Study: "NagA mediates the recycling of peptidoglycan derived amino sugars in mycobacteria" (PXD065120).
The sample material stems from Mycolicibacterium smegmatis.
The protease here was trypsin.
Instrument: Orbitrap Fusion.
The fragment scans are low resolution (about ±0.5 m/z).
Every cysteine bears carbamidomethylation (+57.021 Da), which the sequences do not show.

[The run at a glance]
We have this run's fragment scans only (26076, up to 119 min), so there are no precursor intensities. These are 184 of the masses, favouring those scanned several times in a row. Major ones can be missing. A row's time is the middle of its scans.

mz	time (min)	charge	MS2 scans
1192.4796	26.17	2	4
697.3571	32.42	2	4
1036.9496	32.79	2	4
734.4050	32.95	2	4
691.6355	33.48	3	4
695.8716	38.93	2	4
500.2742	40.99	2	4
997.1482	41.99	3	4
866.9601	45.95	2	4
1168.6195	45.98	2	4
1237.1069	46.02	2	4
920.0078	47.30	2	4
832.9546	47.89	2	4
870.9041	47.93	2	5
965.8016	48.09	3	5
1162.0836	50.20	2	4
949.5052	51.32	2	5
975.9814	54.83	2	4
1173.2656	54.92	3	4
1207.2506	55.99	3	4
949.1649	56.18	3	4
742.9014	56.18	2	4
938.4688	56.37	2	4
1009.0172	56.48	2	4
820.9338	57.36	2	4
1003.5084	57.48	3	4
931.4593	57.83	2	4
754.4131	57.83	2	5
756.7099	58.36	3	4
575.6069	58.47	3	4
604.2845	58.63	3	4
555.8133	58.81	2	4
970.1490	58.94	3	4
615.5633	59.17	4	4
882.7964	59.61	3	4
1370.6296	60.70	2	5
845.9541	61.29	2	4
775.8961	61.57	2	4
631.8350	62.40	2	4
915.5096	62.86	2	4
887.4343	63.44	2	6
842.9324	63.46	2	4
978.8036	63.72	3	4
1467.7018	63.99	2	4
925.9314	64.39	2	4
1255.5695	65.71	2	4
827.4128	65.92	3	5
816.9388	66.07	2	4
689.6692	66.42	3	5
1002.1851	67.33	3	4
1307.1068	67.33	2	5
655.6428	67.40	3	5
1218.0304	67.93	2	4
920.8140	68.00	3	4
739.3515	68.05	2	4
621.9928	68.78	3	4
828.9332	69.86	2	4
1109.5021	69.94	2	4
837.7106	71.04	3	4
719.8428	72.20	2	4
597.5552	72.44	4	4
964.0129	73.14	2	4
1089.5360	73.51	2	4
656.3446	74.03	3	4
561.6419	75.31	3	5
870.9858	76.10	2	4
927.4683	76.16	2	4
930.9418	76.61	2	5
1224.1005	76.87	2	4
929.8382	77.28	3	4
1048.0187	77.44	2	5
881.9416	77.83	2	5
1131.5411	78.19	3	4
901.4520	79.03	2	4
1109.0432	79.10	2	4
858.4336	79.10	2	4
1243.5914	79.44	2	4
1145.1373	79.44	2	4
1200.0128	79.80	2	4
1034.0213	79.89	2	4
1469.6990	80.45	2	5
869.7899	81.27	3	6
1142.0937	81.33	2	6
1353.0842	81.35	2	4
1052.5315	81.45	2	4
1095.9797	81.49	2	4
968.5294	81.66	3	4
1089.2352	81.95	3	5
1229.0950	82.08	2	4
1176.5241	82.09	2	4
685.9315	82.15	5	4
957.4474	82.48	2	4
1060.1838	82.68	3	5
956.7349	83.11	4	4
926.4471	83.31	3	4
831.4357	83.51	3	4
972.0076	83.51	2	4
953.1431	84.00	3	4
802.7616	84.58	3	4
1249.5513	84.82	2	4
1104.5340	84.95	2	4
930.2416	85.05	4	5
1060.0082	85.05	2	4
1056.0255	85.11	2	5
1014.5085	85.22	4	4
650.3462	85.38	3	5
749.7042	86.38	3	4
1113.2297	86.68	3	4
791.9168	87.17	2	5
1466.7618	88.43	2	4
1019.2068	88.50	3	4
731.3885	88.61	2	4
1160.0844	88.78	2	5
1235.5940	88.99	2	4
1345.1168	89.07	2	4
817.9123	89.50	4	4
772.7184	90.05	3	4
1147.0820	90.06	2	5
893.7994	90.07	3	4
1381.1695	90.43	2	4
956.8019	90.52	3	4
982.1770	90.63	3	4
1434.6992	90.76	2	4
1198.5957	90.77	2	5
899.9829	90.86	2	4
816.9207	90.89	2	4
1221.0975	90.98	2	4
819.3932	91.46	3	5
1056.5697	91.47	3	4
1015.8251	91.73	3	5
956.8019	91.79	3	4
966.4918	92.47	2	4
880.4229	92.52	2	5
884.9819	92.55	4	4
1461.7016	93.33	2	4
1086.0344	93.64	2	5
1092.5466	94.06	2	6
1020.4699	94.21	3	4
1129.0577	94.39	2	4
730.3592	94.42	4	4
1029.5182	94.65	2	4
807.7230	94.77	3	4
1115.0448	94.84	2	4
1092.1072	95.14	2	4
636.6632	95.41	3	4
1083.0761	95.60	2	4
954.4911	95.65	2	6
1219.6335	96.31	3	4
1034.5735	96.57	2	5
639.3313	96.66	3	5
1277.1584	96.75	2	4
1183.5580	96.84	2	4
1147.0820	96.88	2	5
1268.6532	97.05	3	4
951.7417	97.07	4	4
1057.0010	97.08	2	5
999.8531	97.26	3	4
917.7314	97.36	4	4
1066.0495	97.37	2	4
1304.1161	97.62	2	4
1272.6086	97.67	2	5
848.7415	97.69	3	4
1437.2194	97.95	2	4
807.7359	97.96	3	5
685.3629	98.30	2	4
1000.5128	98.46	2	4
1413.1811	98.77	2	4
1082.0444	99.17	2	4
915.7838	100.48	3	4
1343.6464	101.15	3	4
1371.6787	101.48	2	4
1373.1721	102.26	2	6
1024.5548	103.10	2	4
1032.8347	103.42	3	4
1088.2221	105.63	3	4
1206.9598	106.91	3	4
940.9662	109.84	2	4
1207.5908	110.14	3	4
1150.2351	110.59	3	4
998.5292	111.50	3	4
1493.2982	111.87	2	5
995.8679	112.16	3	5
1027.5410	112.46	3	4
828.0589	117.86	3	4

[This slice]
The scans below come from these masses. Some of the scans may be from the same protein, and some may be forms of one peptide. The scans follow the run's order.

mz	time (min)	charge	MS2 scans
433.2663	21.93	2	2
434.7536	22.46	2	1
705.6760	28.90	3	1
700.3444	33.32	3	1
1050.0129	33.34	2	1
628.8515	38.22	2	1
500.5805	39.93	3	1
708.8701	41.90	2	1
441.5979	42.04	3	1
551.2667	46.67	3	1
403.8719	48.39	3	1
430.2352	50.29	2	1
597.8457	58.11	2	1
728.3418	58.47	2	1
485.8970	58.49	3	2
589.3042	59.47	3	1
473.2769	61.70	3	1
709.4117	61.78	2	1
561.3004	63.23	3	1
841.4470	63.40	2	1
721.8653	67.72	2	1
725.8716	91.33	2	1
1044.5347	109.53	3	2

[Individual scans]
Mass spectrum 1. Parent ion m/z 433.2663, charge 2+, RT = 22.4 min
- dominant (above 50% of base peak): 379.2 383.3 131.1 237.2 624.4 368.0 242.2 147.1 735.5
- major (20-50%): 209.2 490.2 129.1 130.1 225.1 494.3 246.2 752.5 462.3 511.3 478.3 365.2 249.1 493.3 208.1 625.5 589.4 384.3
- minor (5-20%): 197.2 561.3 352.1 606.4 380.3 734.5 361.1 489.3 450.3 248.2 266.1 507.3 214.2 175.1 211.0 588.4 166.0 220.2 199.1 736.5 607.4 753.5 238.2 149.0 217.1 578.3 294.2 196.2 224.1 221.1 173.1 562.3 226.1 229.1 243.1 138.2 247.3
Ions assigned:
- y1, 147.1
- y2, 246.2
- y3, 383.3
- y4, 511.3
- y5, 624.4
- y6, 752.5
- b2, 242.2
- y1-H2O, 129.1
- y2-NH3, 229.1
- y3-H2O, 365.2
- b2-H2O, 224.1
- b2-NH3, 225.1
- a2, 214.2
- y3 isotope, 384.3
- y5 isotope, 625.5
- y6 isotope, 753.5
Proposed peptide: IQLQHVK
Match probability: 99%
Source protein: Nuclease (MSMEI_0363, I7G300)

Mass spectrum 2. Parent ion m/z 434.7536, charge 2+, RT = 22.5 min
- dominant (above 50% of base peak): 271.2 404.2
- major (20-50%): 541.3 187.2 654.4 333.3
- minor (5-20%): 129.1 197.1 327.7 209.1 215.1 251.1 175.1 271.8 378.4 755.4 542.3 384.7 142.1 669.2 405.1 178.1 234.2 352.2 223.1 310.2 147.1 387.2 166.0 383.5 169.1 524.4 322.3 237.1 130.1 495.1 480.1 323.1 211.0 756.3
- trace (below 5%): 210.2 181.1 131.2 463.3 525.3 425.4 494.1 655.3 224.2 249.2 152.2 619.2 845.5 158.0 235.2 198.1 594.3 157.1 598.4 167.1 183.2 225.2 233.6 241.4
Ions assigned:
- y1, 175.1
- y3, 333.3
- y4, 404.2
- y5, 541.3
- y5^2+, 271.2
- y6, 654.4
- y6^2+, 327.7
- y7, 755.4
- y7^2+, 378.4
- b2, 215.1
- y1-H2O, 157.1
- y4-NH3, 387.2
- b2-H2O, 197.1
- b3-H2O, 310.2
- a2, 187.2
- y4 isotope, 405.1
- y5 isotope, 542.3
- y6 isotope, 655.3
- y7 isotope, 756.3
Proposed peptide: LTLHAGTR
Match probability: 99%
Source protein: Nuclease (MSMEI_0363, I7G300)

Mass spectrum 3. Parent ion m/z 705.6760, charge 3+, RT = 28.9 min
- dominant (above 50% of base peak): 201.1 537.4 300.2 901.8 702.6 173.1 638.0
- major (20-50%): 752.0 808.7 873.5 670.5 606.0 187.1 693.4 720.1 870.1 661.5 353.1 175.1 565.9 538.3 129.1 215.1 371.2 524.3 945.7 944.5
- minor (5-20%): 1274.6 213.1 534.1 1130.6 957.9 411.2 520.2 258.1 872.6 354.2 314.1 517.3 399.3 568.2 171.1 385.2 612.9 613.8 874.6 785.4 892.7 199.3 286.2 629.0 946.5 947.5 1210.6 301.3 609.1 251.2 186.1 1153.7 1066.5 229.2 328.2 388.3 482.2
Ions assigned:
- y1, 175.1
- y6, 785.4
- y7, 872.6
- y11, 1130.6
- y11^2+, 565.9
- y12^2+, 609.1
- y13, 1274.6
- y13^2+, 638.0
- y14^2+, 702.6
- y15^2+, 752.0
- y16^2+, 808.7
- y18^2+, 901.8
- y19^2+, 957.9
- b2, 201.1
- b3, 314.1
- b4, 371.2
- y13-H2O^2+, 629.0
- b5-H2O, 482.2
- a2, 173.1
- a3 or y2-NH3, 286.2
- y4 or y10^2+, 537.4
Proposed peptide: AEIGELVEGSGGGSSTM(ox)PHKR
Match probability: 99%
Source protein: 3-carboxy-cis,cis-muconate cycloisomerase (MSMEI_2541, I7G8W1)

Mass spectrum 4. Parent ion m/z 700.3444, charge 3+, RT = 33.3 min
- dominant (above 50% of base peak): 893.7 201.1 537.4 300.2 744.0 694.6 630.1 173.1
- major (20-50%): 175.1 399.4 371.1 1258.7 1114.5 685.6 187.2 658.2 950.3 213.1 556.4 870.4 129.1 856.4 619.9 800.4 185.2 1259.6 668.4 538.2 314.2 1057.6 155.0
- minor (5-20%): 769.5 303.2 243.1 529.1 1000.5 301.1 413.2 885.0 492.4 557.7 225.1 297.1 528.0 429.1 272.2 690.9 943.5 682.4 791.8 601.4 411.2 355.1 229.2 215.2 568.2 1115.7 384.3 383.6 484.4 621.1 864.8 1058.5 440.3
Against scan 3, the neutral mass is about 15.99 Da lighter. The peaks in common include scan 3's b2, b3, b4 and y1. Shifted by that mass, divided by the ion's charge: that scan's y6 to 769.5, y7 to 856.4, y11 to 1114.5, y11^2+ to 557.7, y12^2+ to 601.4.
Ions assigned:
- y1, 175.1
- y2, 303.2
- y3, 440.3
- y4, 537.4
- y5, 668.4
- y6, 769.5
- y7, 856.4
- y8, 943.5
- y9, 1000.5
- y10, 1057.6
- y10^2+, 529.1
- y11, 1114.5
- y11^2+, 557.7
- y12^2+, 601.4
- y13, 1258.7
- y13^2+, 630.1
- y15^2+, 744.0
- y16^2+, 800.4
- y17^2+, 864.8
- y18^2+, 893.7
- y19^2+, 950.3
- b2, 201.1
- b3, 314.2
- b4, 371.1
- b10-H2O^2+, 484.4
- a2, 173.1
- y4 isotope, 538.2
- y10 isotope, 1058.5
- y11 isotope, 1115.7
- y13 isotope, 1259.6
Proposed peptide: AEIGELVEGSGGGSSTMPHKR
Match probability: 99%
Source protein: 3-carboxy-cis,cis-muconate cycloisomerase (MSMEI_2541, I7G8W1)

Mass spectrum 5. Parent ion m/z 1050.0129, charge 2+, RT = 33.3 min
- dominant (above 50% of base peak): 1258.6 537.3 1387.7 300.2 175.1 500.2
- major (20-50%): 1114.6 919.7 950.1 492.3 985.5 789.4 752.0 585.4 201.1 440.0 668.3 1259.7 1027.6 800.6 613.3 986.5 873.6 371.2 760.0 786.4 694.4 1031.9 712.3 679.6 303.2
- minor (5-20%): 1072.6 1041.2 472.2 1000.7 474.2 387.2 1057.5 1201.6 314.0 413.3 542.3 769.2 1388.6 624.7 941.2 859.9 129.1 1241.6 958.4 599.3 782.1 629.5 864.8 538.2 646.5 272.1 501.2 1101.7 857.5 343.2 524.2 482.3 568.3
Same neutral mass as scan 4, in a different charge state and at about the same time. The peaks in common include scan 4's y4, y5, y10, y11, y13, y16^2+, y17^2+ and y19^2+.
Ions assigned:
- y1, 175.1
- y2, 303.2
- y4, 537.3
- y5, 668.3
- y10, 1057.5
- y11, 1114.6
- y12, 1201.6
- y13, 1258.6
- y14, 1387.7
- y16^2+, 800.6
- y17^2+, 864.8
- y19^2+, 950.1
- b2, 201.1
- b3, 314.0
- b4, 371.2
- b5, 500.2
- b6, 613.3
- b7, 712.3
- b10, 985.5
- y13-NH3, 1241.6
- b5-H2O, 482.3
- b7-H2O, 694.4
- a4, 343.2
- a5, 472.2
- a6, 585.4
- prec-H2O^2+, 1041.2
- b5 isotope, 501.2
- y4 isotope, 538.2
- b10 isotope, 986.5
- y13 isotope, 1259.7
- y14 isotope, 1388.6
Proposed peptide: AEIGELVEGSGGGSSTMPHKR
Match probability: 99%
Source protein: 3-carboxy-cis,cis-muconate cycloisomerase (MSMEI_2541, I7G8W1)

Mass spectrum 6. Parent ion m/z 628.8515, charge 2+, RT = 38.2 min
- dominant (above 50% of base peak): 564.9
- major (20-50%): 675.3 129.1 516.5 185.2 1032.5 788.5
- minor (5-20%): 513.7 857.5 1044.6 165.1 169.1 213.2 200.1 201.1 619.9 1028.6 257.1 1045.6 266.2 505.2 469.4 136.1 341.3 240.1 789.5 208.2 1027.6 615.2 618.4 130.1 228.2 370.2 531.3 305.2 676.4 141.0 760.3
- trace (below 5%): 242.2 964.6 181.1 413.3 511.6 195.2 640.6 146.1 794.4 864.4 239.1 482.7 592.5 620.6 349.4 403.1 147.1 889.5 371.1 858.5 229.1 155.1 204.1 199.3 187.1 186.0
Ions assigned:
- y4, 531.3
- y5, 618.4
- y6, 675.3
- y7, 788.5
- y9, 1044.6
- b2, 213.2
- b3, 341.3
- b4, 469.4
- y9-NH3, 1027.6
- b2-H2O, 195.2
- a2, 185.2
- prec-H2O^2+, 619.9
- y6 isotope, 676.4
- y7 isotope, 789.5
- y9 isotope, 1045.6
Proposed peptide: VIQQIGSLNER
Match probability: 99%
Source protein: Nuclease (MSMEI_0363, I7G300)

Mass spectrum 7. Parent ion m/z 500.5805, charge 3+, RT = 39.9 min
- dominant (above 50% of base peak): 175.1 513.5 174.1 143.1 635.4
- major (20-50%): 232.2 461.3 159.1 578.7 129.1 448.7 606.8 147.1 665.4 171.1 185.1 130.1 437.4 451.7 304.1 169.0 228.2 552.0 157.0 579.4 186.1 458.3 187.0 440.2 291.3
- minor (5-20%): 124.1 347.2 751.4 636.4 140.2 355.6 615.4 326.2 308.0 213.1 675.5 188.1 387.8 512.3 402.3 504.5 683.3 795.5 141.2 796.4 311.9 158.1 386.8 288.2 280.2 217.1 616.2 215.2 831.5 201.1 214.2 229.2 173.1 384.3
Ions assigned:
- y1, 175.1
- y6^2+, 384.3
- y7^2+, 448.7
- y8^2+, 513.5
- y9^2+, 578.7
- y10^2+, 635.4
- b3-H2O, 326.2
- b2-H2O or y3^2+, 213.1
Proposed peptide: ETLMEEADRLHR
Match probability: 99%
Source protein: Nuclease (MSMEI_0363, I7G300)

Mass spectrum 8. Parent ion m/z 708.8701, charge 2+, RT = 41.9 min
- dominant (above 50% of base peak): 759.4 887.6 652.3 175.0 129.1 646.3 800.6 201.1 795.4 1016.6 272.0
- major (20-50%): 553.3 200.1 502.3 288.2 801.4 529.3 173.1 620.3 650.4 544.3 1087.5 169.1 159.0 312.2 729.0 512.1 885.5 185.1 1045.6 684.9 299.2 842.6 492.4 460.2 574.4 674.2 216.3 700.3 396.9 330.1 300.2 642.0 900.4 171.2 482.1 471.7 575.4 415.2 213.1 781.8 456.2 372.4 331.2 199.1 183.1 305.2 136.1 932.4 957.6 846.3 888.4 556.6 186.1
Ions assigned:
- y1, 175.0
- y4, 460.2
- y6, 646.3
- y7, 759.4
- y8, 887.6
- y9, 1016.6
- y10, 1087.5
- y12^2+, 652.3
- b2, 201.1
- b3, 330.1
- b8, 842.6
- b9, 957.6
- b2-H2O, 183.1
- b3-H2O, 312.2
- a2, 173.1
- prec-H2O^2+, 700.3
- y8 isotope, 888.4
Proposed peptide: LSEAEKLADEVGR
Match probability: 99%
Source protein: Nuclease (MSMEI_0363, I7G300)

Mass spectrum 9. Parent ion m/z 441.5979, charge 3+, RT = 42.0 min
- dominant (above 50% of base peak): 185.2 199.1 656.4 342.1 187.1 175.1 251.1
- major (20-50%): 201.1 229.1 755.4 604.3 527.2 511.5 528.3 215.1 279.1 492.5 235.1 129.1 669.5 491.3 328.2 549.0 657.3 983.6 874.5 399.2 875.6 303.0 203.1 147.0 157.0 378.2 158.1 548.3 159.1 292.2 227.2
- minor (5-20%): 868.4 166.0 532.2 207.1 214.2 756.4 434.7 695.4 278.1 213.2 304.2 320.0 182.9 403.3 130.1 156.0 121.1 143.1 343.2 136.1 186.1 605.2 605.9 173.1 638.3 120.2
Ions assigned:
- y1, 147.0
- y2, 303.0
- y4, 527.2
- y5, 656.4
- y6, 755.4
- y6^2+, 378.2
- y7, 868.4
- y7^2+, 434.7
- y8, 983.6
- y8^2+, 492.5
- y9^2+, 549.0
- b2, 227.2
- b7^2+, 399.2
- y1-H2O, 129.1
- a2, 199.1
- y5 isotope, 657.3
- y6 isotope, 756.4
Proposed peptide: ILLDLVESHRK
Match probability: 99%
Source protein: 3-carboxy-cis,cis-muconate cycloisomerase (MSMEI_2541, I7G8W1)

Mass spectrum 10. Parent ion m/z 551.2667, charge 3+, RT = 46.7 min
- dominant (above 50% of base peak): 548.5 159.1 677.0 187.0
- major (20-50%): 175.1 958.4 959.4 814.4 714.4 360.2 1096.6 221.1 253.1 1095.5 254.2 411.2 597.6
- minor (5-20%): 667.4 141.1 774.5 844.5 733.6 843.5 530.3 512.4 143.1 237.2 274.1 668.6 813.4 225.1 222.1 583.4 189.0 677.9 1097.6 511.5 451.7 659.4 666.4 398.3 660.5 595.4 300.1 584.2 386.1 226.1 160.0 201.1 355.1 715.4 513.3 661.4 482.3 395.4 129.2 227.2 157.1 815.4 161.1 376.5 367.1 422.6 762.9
Ions assigned:
- y1, 175.1
- y2, 274.1
- y3, 411.2
- y4, 512.4
- y5, 583.4
- y6, 714.4
- y7, 843.5
- y8, 958.4
- y9, 1095.5
- y9^2+, 548.5
- y12^2+, 677.0
- y13^2+, 733.6
- b2, 187.0
- b3, 300.1
- y1-H2O, 157.1
- a2, 159.1
- y11^3+ or y7^2+, 422.6
- y6 isotope, 715.4
Proposed peptide: DALSAVHDEMATHVR
Match probability: 99%
Source protein: 3-carboxy-cis,cis-muconate cycloisomerase (MSMEI_2541, I7G8W1)

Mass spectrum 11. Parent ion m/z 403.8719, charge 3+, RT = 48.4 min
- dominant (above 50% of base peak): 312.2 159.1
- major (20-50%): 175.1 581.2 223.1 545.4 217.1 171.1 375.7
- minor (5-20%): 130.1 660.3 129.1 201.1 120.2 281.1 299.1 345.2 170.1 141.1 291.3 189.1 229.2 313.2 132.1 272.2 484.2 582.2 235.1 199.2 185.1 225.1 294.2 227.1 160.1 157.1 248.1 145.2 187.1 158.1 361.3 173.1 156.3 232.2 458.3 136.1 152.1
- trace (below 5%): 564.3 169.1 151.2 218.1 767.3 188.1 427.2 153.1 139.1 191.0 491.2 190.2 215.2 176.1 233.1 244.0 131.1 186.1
Ions assigned:
- y1, 175.1
- y2, 312.2
- y3, 427.2
- y4, 484.2
- y5, 581.2
- y5^2+, 291.3
- y6, 767.3
- b2, 217.1
- a2, 189.1
- y1-H2O or y2^2+, 157.1
- y2-H2O or y7^3+, 294.2
- W immonium, 159.1
- y5 isotope, 582.2
Proposed peptide: TDLLWPGDHR
Match probability: 99%
Source protein: 3-carboxy-cis,cis-muconate cycloisomerase (MSMEI_2541, I7G8W1)

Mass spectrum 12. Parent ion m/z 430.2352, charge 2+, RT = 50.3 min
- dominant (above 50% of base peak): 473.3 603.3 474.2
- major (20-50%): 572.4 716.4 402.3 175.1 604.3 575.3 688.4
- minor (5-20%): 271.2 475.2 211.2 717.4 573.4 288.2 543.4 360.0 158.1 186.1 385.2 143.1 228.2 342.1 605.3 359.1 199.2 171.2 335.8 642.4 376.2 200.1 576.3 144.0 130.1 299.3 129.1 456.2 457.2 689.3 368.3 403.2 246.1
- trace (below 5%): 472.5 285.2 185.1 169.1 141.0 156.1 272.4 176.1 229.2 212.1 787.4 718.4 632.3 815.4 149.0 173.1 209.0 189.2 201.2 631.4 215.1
Ions assigned:
- y1, 175.1
- y2, 288.2
- y4, 473.3
- b2, 171.2
- b6, 572.4
- y1-NH3, 158.1
- y2-NH3, 271.2
- a2, 143.1
- b6 isotope, 573.4
Proposed peptide: AVTDQGLR
Match probability: 95%
Source protein: Nuclease (MSMEI_0363, I7G300)

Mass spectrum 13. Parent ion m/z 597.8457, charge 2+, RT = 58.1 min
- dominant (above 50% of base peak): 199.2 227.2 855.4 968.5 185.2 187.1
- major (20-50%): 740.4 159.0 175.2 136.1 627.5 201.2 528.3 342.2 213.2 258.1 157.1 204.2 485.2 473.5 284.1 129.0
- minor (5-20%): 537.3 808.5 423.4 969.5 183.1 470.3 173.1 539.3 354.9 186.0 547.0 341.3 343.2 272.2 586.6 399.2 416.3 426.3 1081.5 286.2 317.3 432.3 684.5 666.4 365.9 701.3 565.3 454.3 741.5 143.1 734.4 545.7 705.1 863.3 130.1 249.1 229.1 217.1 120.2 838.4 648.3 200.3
Compared with scan 9, the neutral mass is about 128.10 Da lighter. Shared peaks include scan 9's b2. Shifted by that mass: scan 9's y2 to 175.2 (y1 here), y4 to 399.2 (y3 here), y5 to 528.3 (y4 here), y6 to 627.5 (y5 here), y7 to 740.4 (y6 here).
Ions assigned:
- y1, 175.2
- y3, 399.2
- y4, 528.3
- y5, 627.5
- y6, 740.4
- y7, 855.4
- y8, 968.5
- y9, 1081.5
- b2, 227.2
- y1-H2O, 157.1
- y7-NH3, 838.4
- a2, 199.2
- y6 isotope, 741.5
- y8 isotope, 969.5
Proposed peptide: ILLDLVESHR
Match probability: 99%
Source protein: 3-carboxy-cis,cis-muconate cycloisomerase (MSMEI_2541, I7G8W1)

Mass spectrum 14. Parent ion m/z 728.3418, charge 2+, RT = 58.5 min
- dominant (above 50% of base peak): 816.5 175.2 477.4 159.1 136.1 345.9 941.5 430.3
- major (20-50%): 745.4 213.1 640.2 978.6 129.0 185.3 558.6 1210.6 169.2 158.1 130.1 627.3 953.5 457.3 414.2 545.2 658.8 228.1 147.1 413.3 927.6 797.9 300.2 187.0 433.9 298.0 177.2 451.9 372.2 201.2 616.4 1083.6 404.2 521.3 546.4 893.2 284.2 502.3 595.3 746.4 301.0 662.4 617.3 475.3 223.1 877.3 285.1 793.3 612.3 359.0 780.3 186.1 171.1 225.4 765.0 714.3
Ions assigned:
- y1, 175.2
- y4, 430.3
- y5, 616.4
- y6, 745.4
- y7, 816.5
- y8, 953.5
- y8^2+, 477.4
- y11^2+, 627.3
- b6, 640.2
- y1-NH3, 158.1
- a6, 612.3
- W immonium, 159.1
- y6 isotope, 746.4
Proposed peptide: SDGGWHAEWAALR
Match probability: 99%
Source protein: 3-carboxy-cis,cis-muconate cycloisomerase (MSMEI_2541, I7G8W1)

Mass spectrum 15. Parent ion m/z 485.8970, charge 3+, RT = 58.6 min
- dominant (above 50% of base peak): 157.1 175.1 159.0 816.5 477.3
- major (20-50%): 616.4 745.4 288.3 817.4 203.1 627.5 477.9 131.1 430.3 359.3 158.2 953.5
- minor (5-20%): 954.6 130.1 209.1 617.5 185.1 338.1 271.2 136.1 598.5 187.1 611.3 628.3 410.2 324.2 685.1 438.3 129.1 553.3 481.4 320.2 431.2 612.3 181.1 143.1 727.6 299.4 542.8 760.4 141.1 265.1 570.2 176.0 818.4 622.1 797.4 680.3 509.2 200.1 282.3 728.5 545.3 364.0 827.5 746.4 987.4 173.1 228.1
Same neutral mass as scan 14, at another charge and at about the same time. Recurring here: scan 14's y4, y5, y6, y7, y8, y8^2+ and y11^2+.
Ions assigned:
- y2, 288.3
- y3, 359.3
- y4, 430.3
- y5, 616.4
- y6, 745.4
- y7, 816.5
- y8, 953.5
- y8^2+, 477.3
- y9^2+, 570.2
- y11^2+, 627.5
- y12^2+, 685.1
- b2, 203.1
- y1-H2O, 157.1
- y2-NH3, 271.2
- b2-H2O, 185.1
- y1 or a2, 175.1
- W immonium, 159.0
- y4 isotope, 431.2
- y5 isotope, 617.5
- y6 isotope, 746.4
- y7 isotope, 817.4
- y8 isotope, 954.6
Proposed peptide: SDGGWHAEWAALR
Match probability: 99%
Source protein: 3-carboxy-cis,cis-muconate cycloisomerase (MSMEI_2541, I7G8W1)

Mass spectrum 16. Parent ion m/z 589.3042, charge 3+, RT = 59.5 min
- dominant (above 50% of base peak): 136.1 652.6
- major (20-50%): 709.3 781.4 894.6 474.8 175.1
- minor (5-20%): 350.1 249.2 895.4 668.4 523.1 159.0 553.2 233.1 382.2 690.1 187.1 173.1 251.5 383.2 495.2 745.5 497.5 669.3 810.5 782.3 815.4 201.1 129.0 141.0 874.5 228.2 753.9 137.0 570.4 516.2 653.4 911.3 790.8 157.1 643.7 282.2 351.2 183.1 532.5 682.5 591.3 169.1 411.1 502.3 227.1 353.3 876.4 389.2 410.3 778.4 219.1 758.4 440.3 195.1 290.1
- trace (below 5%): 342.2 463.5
Ions assigned:
- y1, 175.1
- y3, 383.2
- y5, 553.2
- y6, 668.4
- y7, 781.4
- y8, 894.6
- y9^2+, 516.2
- y13^2+, 652.6
- y14^2+, 709.3
- b2, 187.1
- b3, 350.1
- b6, 591.3
- b2-H2O, 169.1
- b5-H2O, 502.3
- a2, 159.0
- Y immonium, 136.1
- b3 isotope, 351.2
- y7 isotope, 782.3
- y8 isotope, 895.4
Proposed peptide: ADYLGASGHLIDAVAHR
Match probability: 99%
Source protein: 3-carboxy-cis,cis-muconate cycloisomerase (MSMEI_2541, I7G8W1)

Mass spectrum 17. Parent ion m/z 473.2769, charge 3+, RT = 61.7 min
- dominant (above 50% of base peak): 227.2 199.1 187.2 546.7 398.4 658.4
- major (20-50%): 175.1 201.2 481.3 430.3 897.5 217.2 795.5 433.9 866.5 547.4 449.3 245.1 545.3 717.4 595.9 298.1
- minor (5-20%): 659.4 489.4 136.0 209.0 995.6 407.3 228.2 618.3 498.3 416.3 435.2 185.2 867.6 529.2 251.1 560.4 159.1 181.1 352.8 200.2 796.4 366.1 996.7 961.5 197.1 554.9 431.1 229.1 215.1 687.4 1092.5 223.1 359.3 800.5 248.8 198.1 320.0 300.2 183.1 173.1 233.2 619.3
Ions assigned:
- y1, 175.1
- y3, 359.3
- y4, 430.3
- y5, 545.3
- y6, 658.4
- y7, 795.5
- y7^2+, 398.4
- y8, 866.5
- y8^2+, 433.9
- y9, 995.6
- y9^2+, 498.3
- y10, 1092.5
- y10^2+, 546.7
- b2, 227.2
- y9-H2O^2+, 489.4
- a2, 199.1
- y4 isotope, 431.1
- y6 isotope, 659.4
- y7 isotope, 796.4
- y8 isotope, 867.6
- y9 isotope, 996.7
Proposed peptide: LLVPEAHLDAALR
Match probability: 99%
Source protein: Nuclease (MSMEI_0363, I7G300)

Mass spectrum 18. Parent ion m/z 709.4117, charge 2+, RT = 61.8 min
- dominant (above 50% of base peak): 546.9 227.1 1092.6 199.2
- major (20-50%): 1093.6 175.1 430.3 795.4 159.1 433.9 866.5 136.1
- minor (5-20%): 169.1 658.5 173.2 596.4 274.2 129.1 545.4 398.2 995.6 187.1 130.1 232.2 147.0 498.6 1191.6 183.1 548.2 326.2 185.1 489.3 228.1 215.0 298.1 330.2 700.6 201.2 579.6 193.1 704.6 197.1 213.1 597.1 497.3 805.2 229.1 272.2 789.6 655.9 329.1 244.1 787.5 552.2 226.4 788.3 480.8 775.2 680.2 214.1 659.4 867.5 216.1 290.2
Same neutral mass as scan 17, in a different charge state and at about the same time. The peaks in common include that scan's y6, y7, y7^2+, y8, y8^2+, y9, y10 and y10^2+.
Ions assigned:
- y1, 175.1
- y4, 430.3
- y5, 545.4
- y6, 658.5
- y7, 795.4
- y7^2+, 398.2
- y8, 866.5
- y8^2+, 433.9
- y9, 995.6
- y10, 1092.6
- y10^2+, 546.9
- y11, 1191.6
- y11^2+, 596.4
- b2, 227.1
- b3, 326.2
- a2, 199.2
- prec-H2O^2+, 700.6
- y6 isotope, 659.4
- y8 isotope, 867.5
- y10 isotope, 1093.6
Proposed peptide: LLVPEAHLDAALR
Match probability: 99%
Source protein: Nuclease (MSMEI_0363, I7G300)

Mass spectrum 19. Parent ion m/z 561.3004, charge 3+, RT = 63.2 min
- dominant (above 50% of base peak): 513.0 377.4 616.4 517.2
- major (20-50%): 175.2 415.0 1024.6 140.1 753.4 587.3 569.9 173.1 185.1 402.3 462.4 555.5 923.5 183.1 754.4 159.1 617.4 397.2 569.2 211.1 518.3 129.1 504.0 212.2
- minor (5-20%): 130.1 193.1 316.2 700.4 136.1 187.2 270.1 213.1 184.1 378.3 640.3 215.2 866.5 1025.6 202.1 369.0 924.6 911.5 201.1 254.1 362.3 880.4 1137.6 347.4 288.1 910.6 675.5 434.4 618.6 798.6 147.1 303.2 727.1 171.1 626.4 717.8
Ions assigned:
- y1, 175.2
- y2, 303.2
- y3, 402.3
- y4, 517.2
- y5, 616.4
- y6, 753.4
- y6^2+, 377.4
- y7, 866.5
- y8, 923.5
- y8^2+, 462.4
- y9, 1024.6
- y9^2+, 513.0
- y10, 1137.6
- y10^2+, 569.2
- y13^2+, 727.1
- y9-H2O^2+, 504.0
- b6-H2O, 640.3
- b9-H2O, 911.5
- a2, 202.1
- prec-H2O^3+, 555.5
- y4 isotope, 518.3
- y5 isotope, 617.4
- y8 isotope, 924.6
- y9 isotope, 1025.6
Proposed peptide: QTSDLLTGLHVDVQR
Match probability: 99%
Source protein: 3-carboxy-cis,cis-muconate cycloisomerase (MSMEI_2541, I7G8W1)

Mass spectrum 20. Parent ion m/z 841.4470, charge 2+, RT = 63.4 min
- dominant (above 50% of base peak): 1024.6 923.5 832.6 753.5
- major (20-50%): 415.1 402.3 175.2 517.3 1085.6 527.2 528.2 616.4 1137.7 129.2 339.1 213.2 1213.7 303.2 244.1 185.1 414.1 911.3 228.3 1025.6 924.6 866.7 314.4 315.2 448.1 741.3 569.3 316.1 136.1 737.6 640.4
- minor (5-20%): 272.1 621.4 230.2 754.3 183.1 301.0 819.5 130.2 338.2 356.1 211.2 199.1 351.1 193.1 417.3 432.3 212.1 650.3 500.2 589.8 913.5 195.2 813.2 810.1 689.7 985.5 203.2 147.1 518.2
Same neutral mass as scan 19, at another charge and at about the same time. Shared peaks include scan 19's y4, y5, y6, y7, y8, y9, y10 and y10^2+.
Ions assigned:
- y1, 175.2
- y2, 303.2
- y3, 402.3
- y4, 517.3
- y5, 616.4
- y6, 753.5
- y7, 866.7
- y8, 923.5
- y9, 1024.6
- y10, 1137.7
- y10^2+, 569.3
- b2, 230.2
- b4, 432.3
- b2-NH3, 213.2
- b4-H2O, 414.1
- b5-H2O, 527.2
- b6-H2O, 640.4
- b7-H2O, 741.3
- prec-H2O^2+, 832.6
- y4 isotope, 518.2
- y6 isotope, 754.3
- y8 isotope, 924.6
- y9 isotope, 1025.6
Proposed peptide: QTSDLLTGLHVDVQR
Match probability: 99%
Source protein: 3-carboxy-cis,cis-muconate cycloisomerase (MSMEI_2541, I7G8W1)

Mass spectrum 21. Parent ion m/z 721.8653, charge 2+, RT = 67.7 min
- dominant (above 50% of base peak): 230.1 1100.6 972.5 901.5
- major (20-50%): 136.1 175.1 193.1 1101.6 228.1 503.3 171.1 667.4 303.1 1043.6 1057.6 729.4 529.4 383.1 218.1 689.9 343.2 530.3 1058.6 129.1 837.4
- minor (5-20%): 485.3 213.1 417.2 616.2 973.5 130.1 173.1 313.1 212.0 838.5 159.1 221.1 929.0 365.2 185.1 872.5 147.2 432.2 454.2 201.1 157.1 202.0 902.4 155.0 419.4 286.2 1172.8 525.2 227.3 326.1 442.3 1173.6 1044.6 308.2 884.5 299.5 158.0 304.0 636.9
Ions assigned:
- y1, 175.1
- y2, 303.1
- y3, 432.2
- y4, 503.3
- y5, 616.2
- y6, 729.4
- y8, 901.5
- y9, 972.5
- y10, 1043.6
- y11, 1100.6
- b2, 230.1
- b3, 343.2
- y1-H2O, 157.1
- y2-NH3, 286.2
- y8-NH3, 884.5
- b2-H2O, 212.0
- b2-NH3, 213.1
- b3-NH3, 326.1
- b4-NH3, 383.1
- b5-NH3, 454.2
- b6-NH3, 525.2
- y8 isotope, 902.4
- y9 isotope, 973.5
- y10 isotope, 1044.6
- y11 isotope, 1101.6
Proposed peptide: DNLGAAGDLLAEQR
Match probability: 99%
Source protein: 3-carboxy-cis,cis-muconate cycloisomerase (MSMEI_2541, I7G8W1)

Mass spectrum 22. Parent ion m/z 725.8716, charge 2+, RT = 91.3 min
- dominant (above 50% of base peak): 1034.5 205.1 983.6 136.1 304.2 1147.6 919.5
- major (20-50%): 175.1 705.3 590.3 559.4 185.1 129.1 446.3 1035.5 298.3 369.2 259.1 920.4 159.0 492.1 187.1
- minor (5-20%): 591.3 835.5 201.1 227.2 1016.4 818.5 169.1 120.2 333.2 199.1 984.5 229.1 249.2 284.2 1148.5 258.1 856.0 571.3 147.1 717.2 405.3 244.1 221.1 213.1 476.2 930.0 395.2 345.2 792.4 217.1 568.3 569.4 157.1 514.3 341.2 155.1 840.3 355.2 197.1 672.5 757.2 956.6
Ions assigned:
- y1, 175.1
- y3, 405.3
- y4, 476.2
- y5, 590.3
- y6, 705.3
- y7, 818.5
- y8, 919.5
- y9, 1034.5
- y10, 1147.6
- b2, 205.1
- b3, 304.2
- y1-H2O, 157.1
- y9-H2O, 1016.4
- b2-H2O, 187.1
- b5-H2O, 514.3
- y5 isotope, 591.3
- y8 isotope, 920.4
- y9 isotope, 1035.5
- y10 isotope, 1148.5
Proposed peptide: FGVIDTIDNAMVR
Match probability: 99%
Source protein: Nuclease (MSMEI_0363, I7G300)

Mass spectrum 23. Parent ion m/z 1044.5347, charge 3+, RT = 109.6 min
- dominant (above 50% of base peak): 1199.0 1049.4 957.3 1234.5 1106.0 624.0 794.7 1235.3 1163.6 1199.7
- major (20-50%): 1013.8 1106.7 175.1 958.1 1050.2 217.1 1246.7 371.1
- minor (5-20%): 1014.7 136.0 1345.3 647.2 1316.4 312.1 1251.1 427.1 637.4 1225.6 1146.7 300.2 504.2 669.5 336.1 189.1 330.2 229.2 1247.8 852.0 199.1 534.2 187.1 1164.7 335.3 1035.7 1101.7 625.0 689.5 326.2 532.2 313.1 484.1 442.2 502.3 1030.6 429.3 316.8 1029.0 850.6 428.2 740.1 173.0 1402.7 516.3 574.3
Ions assigned:
- y1, 175.1
- y4, 516.3
- y8, 1030.6
- y10, 1246.7
- y10^2+, 624.0
- y13^2+, 794.7
- y14^2+, 852.0
- y16^2+, 957.3
- y17^2+, 1013.8
- y18^2+, 1049.4
- y19^2+, 1106.0
- y20^2+, 1163.6
- y21^2+, 1199.0
- y22^2+, 1234.5
- b2, 217.1
- b3, 330.2
- b5, 502.3
- b11, 1106.7
- b2-H2O, 199.1
- b3-H2O, 312.1
- b4-H2O, 427.1
- b5-H2O, 484.1
- b6-H2O, 647.2
- a2, 189.1
- Y immonium, 136.0
- y10 isotope, 1247.8
Proposed peptide: DTLDGYAADIALPLDLLDSEPFRNELVR
Match probability: 99%
Source protein: Nuclease (MSMEI_0363, I7G300)

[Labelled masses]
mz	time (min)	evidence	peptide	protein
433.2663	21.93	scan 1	IQLQHVK	Nuclease (I7G300)
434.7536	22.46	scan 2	LTLHAGTR	Nuclease (I7G300)
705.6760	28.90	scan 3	AEIGELVEGSGGGSSTM(ox)PHKR	3-carboxy-cis,cis-muconate cycloisomerase (I7G8W1)
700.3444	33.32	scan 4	AEIGELVEGSGGGSSTMPHKR	3-carboxy-cis,cis-muconate cycloisomerase (I7G8W1)
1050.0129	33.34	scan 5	AEIGELVEGSGGGSSTMPHKR	3-carboxy-cis,cis-muconate cycloisomerase (I7G8W1)
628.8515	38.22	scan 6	VIQQIGSLNER	Nuclease (I7G300)
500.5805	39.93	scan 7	ETLMEEADRLHR	Nuclease (I7G300)
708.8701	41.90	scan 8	LSEAEKLADEVGR	Nuclease (I7G300)
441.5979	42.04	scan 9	ILLDLVESHRK	3-carboxy-cis,cis-muconate cycloisomerase (I7G8W1)
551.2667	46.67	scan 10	DALSAVHDEMATHVR	3-carboxy-cis,cis-muconate cycloisomerase (I7G8W1)
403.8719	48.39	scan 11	TDLLWPGDHR	3-carboxy-cis,cis-muconate cycloisomerase (I7G8W1)
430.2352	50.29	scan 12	AVTDQGLR	Nuclease (I7G300)
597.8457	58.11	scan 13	ILLDLVESHR	3-carboxy-cis,cis-muconate cycloisomerase (I7G8W1)
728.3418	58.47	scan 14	SDGGWHAEWAALR	3-carboxy-cis,cis-muconate cycloisomerase (I7G8W1)
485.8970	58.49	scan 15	SDGGWHAEWAALR	3-carboxy-cis,cis-muconate cycloisomerase (I7G8W1)
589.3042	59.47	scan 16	ADYLGASGHLIDAVAHR	3-carboxy-cis,cis-muconate cycloisomerase (I7G8W1)
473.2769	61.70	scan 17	LLVPEAHLDAALR	Nuclease (I7G300)
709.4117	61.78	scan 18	LLVPEAHLDAALR	Nuclease (I7G300)
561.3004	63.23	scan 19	QTSDLLTGLHVDVQR	3-carboxy-cis,cis-muconate cycloisomerase (I7G8W1)
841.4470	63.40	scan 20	QTSDLLTGLHVDVQR	3-carboxy-cis,cis-muconate cycloisomerase (I7G8W1)
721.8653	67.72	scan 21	DNLGAAGDLLAEQR	3-carboxy-cis,cis-muconate cycloisomerase (I7G8W1)
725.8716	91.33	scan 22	FGVIDTIDNAMVR	Nuclease (I7G300)
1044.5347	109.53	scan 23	DTLDGYAADIALPLDLLDSEPFRNELVR	Nuclease (I7G300)

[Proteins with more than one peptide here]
- Scans 1, 2, 6, 7, 8, 12, 17, 18, 22 and 23: 9 peptides of Nuclease (MSMEI_0363, I7G300). These scans cover residues 280-292, 356-368, 396-407, 500-512, 523-529, 584-591, 715-725, 754-781 and 897-904 of its 1118 residues.
- Scans 3, 4, 5, 9, 10, 11, 13, 14, 15, 16, 19, 20 and 21: 9 peptides of 3-carboxy-cis,cis-muconate cycloisomerase (MSMEI_2541, I7G8W1). These scans cover residues 2-11, 112-137, 255-275, 309-321, 333-347, 350-363 and 375-391 of its 400 residues.